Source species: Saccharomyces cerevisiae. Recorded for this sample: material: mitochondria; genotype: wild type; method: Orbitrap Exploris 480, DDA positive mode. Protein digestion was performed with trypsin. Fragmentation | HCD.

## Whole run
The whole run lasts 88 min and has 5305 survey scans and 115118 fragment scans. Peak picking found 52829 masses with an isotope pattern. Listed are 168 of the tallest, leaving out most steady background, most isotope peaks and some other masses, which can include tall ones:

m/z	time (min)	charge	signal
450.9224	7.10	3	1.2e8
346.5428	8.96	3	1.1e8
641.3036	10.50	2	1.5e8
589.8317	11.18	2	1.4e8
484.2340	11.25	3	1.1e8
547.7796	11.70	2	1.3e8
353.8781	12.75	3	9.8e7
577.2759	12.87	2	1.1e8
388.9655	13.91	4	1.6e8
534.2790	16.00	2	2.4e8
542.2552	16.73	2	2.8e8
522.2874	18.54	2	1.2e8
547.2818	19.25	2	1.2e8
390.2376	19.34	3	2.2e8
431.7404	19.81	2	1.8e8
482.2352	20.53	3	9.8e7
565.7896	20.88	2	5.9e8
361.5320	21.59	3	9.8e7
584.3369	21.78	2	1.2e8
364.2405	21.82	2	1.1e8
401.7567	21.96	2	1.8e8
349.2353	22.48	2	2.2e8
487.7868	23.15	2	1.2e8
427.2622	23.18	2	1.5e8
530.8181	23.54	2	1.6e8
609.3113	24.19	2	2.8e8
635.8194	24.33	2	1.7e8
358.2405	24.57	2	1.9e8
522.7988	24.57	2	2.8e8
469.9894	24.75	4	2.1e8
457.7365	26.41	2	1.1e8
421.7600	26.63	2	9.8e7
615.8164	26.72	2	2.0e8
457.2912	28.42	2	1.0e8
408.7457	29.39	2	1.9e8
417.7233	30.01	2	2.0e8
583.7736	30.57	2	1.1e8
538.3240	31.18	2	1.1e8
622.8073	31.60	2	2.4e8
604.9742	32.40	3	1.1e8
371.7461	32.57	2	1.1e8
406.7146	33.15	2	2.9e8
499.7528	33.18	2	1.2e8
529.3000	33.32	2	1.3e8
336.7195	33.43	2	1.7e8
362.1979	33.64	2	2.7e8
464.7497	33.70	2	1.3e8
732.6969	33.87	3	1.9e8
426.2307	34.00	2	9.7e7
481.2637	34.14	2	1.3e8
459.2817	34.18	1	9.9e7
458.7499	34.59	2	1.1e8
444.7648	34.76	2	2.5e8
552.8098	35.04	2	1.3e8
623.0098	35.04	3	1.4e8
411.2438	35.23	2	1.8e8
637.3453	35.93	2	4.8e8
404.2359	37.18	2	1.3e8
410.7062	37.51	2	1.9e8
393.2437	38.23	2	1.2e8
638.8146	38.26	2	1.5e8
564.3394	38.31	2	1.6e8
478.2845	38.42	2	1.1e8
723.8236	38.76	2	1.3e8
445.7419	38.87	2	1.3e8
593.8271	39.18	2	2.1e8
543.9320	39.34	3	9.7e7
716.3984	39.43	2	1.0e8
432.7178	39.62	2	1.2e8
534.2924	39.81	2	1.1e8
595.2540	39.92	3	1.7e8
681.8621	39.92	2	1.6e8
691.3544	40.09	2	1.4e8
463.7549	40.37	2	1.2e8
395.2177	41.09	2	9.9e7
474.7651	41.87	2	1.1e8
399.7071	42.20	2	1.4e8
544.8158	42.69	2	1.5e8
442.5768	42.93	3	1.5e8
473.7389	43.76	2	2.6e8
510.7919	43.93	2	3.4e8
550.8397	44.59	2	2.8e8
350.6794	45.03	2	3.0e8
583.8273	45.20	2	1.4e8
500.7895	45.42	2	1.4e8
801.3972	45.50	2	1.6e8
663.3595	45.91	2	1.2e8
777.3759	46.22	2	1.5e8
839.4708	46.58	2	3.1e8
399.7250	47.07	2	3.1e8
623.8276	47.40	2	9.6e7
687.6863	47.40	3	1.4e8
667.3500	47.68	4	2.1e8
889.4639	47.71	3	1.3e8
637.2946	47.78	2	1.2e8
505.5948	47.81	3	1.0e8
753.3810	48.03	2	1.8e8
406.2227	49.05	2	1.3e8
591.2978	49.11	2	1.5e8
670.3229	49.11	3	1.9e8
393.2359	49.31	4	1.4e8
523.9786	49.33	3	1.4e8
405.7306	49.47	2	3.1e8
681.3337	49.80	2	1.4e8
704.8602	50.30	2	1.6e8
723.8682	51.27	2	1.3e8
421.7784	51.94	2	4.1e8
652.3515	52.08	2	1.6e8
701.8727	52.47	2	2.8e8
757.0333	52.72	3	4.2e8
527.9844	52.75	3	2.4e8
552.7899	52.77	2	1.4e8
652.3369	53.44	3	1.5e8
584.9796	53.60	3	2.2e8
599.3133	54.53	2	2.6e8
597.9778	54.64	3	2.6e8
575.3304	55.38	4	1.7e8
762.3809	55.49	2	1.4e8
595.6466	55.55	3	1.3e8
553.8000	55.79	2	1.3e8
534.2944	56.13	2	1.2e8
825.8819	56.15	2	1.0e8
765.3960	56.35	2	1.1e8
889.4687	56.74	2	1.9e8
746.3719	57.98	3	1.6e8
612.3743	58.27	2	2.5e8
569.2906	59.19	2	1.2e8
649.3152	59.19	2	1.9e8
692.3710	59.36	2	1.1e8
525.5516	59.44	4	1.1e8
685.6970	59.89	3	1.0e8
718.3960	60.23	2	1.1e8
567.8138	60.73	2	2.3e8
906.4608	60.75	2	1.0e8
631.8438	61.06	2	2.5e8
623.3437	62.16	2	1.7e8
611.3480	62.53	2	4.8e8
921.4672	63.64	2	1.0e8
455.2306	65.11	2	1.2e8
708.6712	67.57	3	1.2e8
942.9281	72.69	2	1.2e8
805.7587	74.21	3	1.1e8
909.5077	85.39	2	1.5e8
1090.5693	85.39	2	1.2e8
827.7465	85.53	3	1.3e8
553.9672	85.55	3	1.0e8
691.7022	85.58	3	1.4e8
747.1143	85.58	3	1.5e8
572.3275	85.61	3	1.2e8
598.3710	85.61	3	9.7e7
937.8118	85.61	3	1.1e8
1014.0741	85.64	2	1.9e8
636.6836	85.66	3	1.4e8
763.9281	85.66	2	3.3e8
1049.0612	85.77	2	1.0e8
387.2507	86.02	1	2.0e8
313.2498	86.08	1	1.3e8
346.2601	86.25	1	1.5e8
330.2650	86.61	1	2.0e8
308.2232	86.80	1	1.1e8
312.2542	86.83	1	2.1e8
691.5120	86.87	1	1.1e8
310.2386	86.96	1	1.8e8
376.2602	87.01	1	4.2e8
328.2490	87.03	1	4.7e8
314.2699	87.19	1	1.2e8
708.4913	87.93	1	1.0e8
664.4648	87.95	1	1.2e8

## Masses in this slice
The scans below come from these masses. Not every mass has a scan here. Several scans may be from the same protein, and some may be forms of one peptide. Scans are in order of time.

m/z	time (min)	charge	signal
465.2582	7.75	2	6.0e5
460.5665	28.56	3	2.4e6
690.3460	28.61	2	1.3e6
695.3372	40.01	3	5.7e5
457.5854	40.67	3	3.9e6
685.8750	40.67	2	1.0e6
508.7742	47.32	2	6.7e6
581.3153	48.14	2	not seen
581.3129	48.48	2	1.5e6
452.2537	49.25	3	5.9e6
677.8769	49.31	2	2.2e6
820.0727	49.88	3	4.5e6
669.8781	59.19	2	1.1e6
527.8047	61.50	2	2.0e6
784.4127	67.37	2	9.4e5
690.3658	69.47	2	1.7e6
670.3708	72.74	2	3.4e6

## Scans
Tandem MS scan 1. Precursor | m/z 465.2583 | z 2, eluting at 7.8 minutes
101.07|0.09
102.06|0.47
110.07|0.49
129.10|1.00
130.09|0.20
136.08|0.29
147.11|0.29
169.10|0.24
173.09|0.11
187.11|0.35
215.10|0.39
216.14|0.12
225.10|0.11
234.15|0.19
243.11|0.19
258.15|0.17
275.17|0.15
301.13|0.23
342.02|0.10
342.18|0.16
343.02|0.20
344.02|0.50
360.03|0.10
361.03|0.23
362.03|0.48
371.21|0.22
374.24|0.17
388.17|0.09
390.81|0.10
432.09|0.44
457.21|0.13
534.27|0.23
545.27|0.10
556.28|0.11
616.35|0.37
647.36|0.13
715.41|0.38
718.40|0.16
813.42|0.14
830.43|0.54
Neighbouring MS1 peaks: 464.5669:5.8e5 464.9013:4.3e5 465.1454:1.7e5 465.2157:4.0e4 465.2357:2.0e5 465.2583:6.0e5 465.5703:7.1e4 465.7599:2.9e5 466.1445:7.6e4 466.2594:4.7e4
Explained peaks: immonium Q = 101.07, y1-H2O = 129.10, y1-NH3 = 130.09, y1 = 147.11, a2 = 187.11, b2 = 215.10, y2-NH3 = 258.15, y2 = 275.17, VNQ internal = 342.18, y3 = 374.24, DVNQ internal = 457.21, b5 = 556.28, y5 = 616.35, y6 = 715.41, y7-NH3 = 813.42, y7 = 830.43
Leading candidate: VDVNQVQK
Est. probability: 99%

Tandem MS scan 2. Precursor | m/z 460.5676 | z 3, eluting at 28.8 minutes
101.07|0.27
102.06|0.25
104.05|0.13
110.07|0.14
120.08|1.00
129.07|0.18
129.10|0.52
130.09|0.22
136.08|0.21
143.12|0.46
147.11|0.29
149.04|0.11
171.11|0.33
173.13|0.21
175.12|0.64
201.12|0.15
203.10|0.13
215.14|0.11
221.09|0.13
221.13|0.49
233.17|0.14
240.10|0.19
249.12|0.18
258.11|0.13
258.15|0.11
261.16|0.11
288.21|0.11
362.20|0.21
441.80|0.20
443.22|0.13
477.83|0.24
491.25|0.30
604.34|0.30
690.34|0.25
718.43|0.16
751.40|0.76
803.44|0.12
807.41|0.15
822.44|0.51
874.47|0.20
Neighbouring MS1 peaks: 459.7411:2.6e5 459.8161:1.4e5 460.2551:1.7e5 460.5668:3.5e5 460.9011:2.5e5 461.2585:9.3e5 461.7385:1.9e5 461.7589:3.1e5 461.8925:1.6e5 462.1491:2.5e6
Explained peaks: immonium Q = 101.07, immonium E = 102.06, immonium F = 120.08, y1-H2O = 129.10, y1-NH3 = 130.09, y1 = 147.11, a2 = 221.13, b2 = 249.12, b6 = 690.34, y6 = 803.44, y7 = 874.47
Leading candidate: TFEQALEEERK
Est. probability: 98%
Looks chimeric with: VAFLESQK, charge 2, m/z 461.26; its peaks: b2 = 171.11, y3 = 362.20, y4 = 491.25, y6 = 751.40, y7 = 822.44

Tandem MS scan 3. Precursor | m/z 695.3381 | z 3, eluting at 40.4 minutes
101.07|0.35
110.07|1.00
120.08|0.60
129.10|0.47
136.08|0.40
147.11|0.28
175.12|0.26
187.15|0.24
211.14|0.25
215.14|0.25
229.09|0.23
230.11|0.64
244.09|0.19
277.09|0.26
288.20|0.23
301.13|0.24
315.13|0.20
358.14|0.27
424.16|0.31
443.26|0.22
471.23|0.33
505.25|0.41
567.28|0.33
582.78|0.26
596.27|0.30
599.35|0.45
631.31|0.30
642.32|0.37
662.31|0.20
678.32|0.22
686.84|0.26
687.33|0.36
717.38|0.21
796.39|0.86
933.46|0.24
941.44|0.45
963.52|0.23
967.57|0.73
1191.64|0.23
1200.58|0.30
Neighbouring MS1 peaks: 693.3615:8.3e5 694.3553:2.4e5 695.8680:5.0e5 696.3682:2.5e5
Explained peaks: immonium H = 110.07, immonium Y = 136.08, y1 = 175.12, b2 = 229.09, b3 = 358.14, b4 = 471.23, y4 = 505.25, y5 = 642.32, y8 = 941.44, y11 = 1200.58
Leading candidate: NNEIYHISATPAMHWSGR
Est. probability: 90%

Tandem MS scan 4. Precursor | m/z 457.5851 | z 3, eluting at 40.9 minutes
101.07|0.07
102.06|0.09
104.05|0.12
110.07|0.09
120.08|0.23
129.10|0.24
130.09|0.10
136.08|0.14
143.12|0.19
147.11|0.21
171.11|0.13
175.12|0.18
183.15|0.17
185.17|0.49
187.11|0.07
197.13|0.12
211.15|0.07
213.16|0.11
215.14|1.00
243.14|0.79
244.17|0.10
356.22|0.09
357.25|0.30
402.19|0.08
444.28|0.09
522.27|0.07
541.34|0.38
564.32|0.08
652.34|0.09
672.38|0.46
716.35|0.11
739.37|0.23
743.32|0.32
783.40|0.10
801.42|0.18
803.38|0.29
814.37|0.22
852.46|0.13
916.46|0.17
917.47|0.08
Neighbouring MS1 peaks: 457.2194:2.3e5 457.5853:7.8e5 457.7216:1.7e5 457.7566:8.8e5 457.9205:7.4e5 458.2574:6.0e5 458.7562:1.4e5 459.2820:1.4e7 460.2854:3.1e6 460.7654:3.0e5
Explained peaks: immonium E = 102.06, immonium M = 104.05, immonium H = 110.07, y1-H2O = 129.10, y1-NH3 = 130.09, y1 = 147.11, a2 = 185.17, b2 = 213.16, LEI internal = 356.22, y7^2+ = 402.19, y4 = 522.27, y6-CH4SO = 652.34, y6 = 716.35, y7-CH4SO = 739.37, y7 = 803.38, y8-CH4SO = 852.46, y8 = 916.46
Leading candidate: VLEILSGHDM(+15.99)IK
Est. probability: 99%
Looks chimeric with: LEMPSPLK, charge 2, m/z 457.76; its peaks: b2 = 243.14, y3 = 357.25, y4 = 444.28, y5 = 541.34, y6 = 672.38, y7 = 801.42

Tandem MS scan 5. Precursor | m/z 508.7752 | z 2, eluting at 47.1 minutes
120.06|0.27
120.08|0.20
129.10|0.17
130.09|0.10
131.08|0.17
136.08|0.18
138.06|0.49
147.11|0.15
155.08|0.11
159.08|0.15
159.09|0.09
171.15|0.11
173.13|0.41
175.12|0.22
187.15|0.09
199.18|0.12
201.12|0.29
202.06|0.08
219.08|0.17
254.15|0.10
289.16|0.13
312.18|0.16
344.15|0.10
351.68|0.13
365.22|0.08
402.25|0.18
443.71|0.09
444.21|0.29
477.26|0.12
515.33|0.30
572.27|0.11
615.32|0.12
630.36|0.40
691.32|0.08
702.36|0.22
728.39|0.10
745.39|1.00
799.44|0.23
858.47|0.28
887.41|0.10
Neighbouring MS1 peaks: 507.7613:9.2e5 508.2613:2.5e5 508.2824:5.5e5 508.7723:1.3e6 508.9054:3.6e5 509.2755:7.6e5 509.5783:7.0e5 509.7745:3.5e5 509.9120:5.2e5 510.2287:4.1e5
Explained peaks: a2 = 131.08, b2 = 159.08, y1 = 175.12, b3-H2O = 254.15, y2 = 289.16, IDD internal = 344.15, y3 = 402.25, y4 = 515.33, y5 = 630.36, b7 = 728.39, y6 = 745.39, y7 = 858.47
Leading candidate: GTIDDLLNR
Est. probability: 99%

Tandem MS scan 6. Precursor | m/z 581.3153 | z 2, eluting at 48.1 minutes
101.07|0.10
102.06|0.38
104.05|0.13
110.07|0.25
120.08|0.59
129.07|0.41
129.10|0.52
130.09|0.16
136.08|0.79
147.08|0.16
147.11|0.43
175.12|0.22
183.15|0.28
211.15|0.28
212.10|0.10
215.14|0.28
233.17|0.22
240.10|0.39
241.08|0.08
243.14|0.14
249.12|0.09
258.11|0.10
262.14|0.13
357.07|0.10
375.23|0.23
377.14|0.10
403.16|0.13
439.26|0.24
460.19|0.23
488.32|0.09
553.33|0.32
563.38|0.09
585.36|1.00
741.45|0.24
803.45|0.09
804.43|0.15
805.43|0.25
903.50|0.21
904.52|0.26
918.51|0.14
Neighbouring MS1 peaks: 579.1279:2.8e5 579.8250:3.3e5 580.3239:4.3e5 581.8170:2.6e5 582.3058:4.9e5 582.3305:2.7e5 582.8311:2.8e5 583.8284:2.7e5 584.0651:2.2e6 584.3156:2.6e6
Explained peaks: immonium Q = 101.07, a1 = 102.06, y1-H2O = 129.10, y1-NH3 = 130.09, immonium Y = 136.08, y1 = 147.11, PL-CO internal = 183.15, PL internal = 211.15, b2-H2O = 240.10, b2-NH3 = 241.08, b2 = 258.11, y2 = 262.14, y3 = 375.23, b3-H2O = 403.16, PLLD internal = 439.26, b4-H2O = 460.19, y5 = 585.36, y7 = 741.45, y8 = 904.52
Leading candidate: EQYGVPLLDK
Est. probability: 99%

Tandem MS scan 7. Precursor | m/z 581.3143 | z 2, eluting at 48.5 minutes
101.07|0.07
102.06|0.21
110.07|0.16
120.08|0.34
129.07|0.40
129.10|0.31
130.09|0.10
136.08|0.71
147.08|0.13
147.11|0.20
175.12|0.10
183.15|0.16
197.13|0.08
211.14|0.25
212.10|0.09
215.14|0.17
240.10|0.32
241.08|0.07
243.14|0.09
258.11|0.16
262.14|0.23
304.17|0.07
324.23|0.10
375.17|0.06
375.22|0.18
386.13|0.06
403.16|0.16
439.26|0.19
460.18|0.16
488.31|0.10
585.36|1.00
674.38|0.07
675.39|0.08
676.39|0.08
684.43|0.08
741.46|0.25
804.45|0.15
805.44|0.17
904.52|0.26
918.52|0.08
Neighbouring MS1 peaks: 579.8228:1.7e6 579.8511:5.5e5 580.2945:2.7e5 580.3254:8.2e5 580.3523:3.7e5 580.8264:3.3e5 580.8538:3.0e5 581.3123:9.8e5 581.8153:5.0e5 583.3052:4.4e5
The same precursor as scan 6 and at about the same time. The peaks in common include that scan's b2, y1, y2, y3, y5, y7 and y8.
Explained peaks: immonium Q = 101.07, a1 = 102.06, y1-H2O = 129.10, y1-NH3 = 130.09, immonium Y = 136.08, y1 = 147.11, PL-CO internal = 183.15, VP internal = 197.13, PL internal = 211.14, b2-H2O = 240.10, b2-NH3 = 241.08, b2 = 258.11, y2 = 262.14, PLL internal = 324.23, y3 = 375.22, b3-H2O = 403.16, PLLD internal = 439.26, b4-H2O = 460.18, y4 = 488.31, y5 = 585.36, y6 = 684.43, y7 = 741.46, y8 = 904.52
Leading candidate: EQYGVPLLDK
Est. probability: 99%

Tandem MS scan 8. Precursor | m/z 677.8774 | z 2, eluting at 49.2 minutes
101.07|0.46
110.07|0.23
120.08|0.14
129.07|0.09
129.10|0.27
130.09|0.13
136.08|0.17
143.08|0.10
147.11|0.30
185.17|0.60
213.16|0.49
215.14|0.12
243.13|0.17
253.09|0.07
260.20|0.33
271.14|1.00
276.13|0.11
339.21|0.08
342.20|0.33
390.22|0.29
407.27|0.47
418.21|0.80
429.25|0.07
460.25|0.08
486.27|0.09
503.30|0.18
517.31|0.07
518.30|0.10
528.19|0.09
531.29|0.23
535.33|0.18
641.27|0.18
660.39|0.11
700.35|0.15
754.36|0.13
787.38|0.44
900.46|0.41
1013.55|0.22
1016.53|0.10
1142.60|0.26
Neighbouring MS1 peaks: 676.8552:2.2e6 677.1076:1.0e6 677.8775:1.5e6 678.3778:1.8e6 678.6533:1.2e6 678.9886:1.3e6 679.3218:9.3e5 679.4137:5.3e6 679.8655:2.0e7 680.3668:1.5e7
Against scan 4, the neutral mass is about 15.99 Da lighter. Shared peaks include that scan's b2 and y1. Moved by the same mass: that scan's y6 to 700.35, y7 to 787.38, y8 to 900.46.
Explained peaks: immonium H = 110.07, y1-H2O = 129.10, y1-NH3 = 130.09, y1 = 147.11, a2 = 185.17, b2 = 213.16, y2 = 260.20, b3 = 342.20, y6 = 700.35, y7 = 787.38, y8 = 900.46, y9 = 1013.55, y10 = 1142.60
Leading candidate: VLEILSGHDMIK
Est. probability: 99%

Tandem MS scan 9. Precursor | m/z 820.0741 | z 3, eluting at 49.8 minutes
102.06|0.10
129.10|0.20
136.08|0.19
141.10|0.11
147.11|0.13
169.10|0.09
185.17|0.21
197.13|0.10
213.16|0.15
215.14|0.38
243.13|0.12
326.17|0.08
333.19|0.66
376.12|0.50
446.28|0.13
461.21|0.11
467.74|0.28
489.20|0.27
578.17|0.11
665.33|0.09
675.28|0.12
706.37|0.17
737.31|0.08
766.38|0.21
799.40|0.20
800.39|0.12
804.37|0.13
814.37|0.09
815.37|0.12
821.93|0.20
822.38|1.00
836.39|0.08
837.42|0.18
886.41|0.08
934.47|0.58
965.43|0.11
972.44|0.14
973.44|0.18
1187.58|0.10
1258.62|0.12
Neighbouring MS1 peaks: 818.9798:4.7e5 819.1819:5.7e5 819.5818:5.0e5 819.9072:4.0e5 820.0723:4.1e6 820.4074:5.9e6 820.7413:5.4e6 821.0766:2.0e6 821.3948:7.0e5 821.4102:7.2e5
Explained peaks: nothing assigned
Leading candidate: not identified

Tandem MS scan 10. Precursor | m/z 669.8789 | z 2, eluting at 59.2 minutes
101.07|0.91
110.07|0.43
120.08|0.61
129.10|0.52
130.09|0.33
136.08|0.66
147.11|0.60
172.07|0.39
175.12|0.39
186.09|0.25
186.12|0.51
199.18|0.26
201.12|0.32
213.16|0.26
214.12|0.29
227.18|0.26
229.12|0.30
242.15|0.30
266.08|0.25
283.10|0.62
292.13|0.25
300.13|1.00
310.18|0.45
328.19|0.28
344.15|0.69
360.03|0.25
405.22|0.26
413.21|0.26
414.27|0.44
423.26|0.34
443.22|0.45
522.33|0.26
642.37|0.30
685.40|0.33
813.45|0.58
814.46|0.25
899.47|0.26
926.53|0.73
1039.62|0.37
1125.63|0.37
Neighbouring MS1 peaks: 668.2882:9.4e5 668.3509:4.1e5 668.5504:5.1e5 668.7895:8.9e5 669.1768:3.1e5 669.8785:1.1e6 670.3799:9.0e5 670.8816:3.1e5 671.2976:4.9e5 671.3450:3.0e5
Explained peaks: immonium Q = 101.07, y1-H2O = 129.10, y1-NH3 = 130.09, immonium Y = 136.08, y1 = 147.11, b2 = 172.07, GQ internal = 186.09, LI-CO internal = 199.18, VL internal = 213.16, LI internal = 227.18, QL internal = 242.15, b3-NH3 = 283.10, QY internal = 292.13, b3 = 300.13, y2 = 310.18, IQY internal = 405.22, b4 = 413.21, y3 = 423.26, y4 = 522.33, y5 = 685.40, y6 = 813.45, b8-NH3 = 899.47, y7 = 926.53, y8 = 1039.62
Leading candidate: NGQLIQYVLYK
Est. probability: 99%

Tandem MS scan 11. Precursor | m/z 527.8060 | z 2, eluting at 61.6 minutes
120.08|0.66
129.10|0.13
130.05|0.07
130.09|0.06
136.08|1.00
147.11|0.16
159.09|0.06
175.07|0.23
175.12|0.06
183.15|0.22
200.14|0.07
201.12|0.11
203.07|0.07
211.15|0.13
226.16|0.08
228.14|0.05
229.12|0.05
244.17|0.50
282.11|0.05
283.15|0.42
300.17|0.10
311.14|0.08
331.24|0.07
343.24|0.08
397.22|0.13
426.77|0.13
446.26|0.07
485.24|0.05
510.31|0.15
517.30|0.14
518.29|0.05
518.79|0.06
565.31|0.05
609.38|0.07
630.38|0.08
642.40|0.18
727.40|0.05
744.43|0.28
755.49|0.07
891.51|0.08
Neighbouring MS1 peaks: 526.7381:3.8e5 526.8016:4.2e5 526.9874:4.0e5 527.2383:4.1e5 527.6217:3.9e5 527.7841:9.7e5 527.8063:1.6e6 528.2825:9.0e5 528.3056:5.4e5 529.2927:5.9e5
Explained peaks: y1-H2O = 129.10, y1-NH3 = 130.09, y1 = 147.11, immonium W = 159.09, a2 = 175.07, b2 = 203.07, y2-H2O = 226.16, y2 = 244.17, b3-H2O = 282.11, y3 = 343.24, PLW internal = 397.22, y7^2+ = 426.77, PLWI internal = 510.31, parent-H2O^2+ = 518.79, PLWIV internal = 609.38, y5 = 642.40, y6 = 755.49
Leading candidate: DSPLWIVPK
Est. probability: 90%

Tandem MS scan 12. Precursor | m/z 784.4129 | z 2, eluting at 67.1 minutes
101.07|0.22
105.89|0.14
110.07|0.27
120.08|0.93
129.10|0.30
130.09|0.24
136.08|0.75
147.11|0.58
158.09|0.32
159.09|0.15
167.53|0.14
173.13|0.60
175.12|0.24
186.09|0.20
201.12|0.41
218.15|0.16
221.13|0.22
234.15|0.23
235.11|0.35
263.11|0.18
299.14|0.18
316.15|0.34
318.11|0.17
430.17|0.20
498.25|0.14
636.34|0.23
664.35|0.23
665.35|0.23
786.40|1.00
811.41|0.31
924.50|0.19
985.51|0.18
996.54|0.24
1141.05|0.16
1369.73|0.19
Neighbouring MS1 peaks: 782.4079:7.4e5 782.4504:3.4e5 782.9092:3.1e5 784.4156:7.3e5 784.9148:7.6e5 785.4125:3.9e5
Explained peaks: nothing assigned
Leading candidate: none found

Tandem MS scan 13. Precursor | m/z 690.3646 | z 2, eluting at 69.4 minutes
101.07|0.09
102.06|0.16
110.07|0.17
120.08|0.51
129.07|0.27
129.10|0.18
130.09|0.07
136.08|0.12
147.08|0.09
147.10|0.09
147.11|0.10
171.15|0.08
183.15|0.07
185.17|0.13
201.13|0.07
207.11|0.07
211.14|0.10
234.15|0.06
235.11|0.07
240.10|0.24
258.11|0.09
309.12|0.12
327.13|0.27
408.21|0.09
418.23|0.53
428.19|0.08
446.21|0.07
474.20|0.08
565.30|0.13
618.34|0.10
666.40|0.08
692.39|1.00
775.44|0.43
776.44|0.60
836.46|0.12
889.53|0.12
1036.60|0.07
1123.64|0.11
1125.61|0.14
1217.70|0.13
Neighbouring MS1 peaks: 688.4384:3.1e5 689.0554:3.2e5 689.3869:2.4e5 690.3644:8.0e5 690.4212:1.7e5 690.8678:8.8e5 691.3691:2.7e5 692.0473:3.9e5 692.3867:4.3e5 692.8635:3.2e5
Explained peaks: immonium Q = 101.07, a1 = 102.06, immonium F = 120.08, y1-H2O = 129.10, y1-NH3 = 130.09, y1 = 147.11, y2 = 234.15, b2-H2O = 240.10, b2 = 258.11, b3-H2O = 327.13, y4 = 418.23, b4-H2O = 474.20, y5 = 565.30, y7 = 775.44
Leading candidate: EQSFLPLFPSSK
Est. probability: 99%

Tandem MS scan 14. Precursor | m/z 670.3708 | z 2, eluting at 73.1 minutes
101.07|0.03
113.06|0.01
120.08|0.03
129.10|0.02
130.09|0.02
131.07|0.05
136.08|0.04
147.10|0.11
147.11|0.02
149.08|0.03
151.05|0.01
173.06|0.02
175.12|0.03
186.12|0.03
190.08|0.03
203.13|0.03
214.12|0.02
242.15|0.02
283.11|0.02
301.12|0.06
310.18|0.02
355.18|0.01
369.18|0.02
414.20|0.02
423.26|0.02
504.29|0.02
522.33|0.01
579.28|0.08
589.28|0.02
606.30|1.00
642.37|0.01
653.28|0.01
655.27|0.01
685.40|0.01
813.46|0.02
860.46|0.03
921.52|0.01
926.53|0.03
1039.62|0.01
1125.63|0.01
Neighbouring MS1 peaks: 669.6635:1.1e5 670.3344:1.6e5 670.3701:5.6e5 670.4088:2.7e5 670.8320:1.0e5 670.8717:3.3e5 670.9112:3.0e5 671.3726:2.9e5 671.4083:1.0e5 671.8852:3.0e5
Against scan 10, the neutral mass is about 0.98 Da heavier. Recurring here: that scan's y1, y2, y3, y4, y5, y6, y7 and y8. Moved by the same mass: scan 10's b2 to 173.06, b3 to 301.12, b4 to 414.20.
Explained peaks: immonium Q = 101.07, y1-H2O = 129.10, y1-NH3 = 130.09, immonium Y = 136.08, y1 = 147.11, b2 = 173.06, b3-H2O = 283.11, b3 = 301.12, y2 = 310.18, b4 = 414.20, y3 = 423.26, y4 = 522.33, y5 = 685.40, y6 = 813.46, y7 = 926.53, y8 = 1039.62
Leading candidate: N(+0.98)GQLIQYVLYK
Est. probability: 98%

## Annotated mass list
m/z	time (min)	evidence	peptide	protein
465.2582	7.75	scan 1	VDVNQVQK	AIM39
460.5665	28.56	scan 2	TFEQALEEERK	MTF2
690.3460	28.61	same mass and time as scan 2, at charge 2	TFEQALEEERK	MTF2
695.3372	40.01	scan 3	NNEIYHISATPAMHWSGR	FMP30
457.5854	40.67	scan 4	VLEILSGHDM(+15.99)IK	AIM39
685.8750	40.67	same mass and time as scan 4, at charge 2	VLEILSGHDM(+15.99)IK	AIM39
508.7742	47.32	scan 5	GTIDDLLNR	AIM39
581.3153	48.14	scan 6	EQYGVPLLDK	AIM39
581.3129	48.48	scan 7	EQYGVPLLDK	AIM39
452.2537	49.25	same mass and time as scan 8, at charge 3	VLEILSGHDMIK	AIM39
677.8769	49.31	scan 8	VLEILSGHDMIK	AIM39
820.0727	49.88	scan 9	unlabelled	-
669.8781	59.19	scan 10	NGQLIQYVLYK	AIM39
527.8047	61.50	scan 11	DSPLWIVPK	FMP30
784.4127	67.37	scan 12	unlabelled	-
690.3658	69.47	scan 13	EQSFLPLFPSSK	AIM39
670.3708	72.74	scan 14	N(+0.98)GQLIQYVLYK	AIM39

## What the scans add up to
- Scans 1, 4, 5, 6, 7, 8, 10, 13 and 14: 6 peptides of Altered inheritance of mitochondria protein 39, mitochondrial (AIM39, Q08223). These scans cover residues 183-194, 206-213, 219-240, 298-306 and 379-389 of its 395 residues.
- Scans 3 and 11: 2 peptides of N-acyl-phosphatidylethanolamine-hydrolyzing phospholipase D, mitochondrial (FMP30, Q02883). These scans cover residues 283-291 and 319-336 of its 468 residues.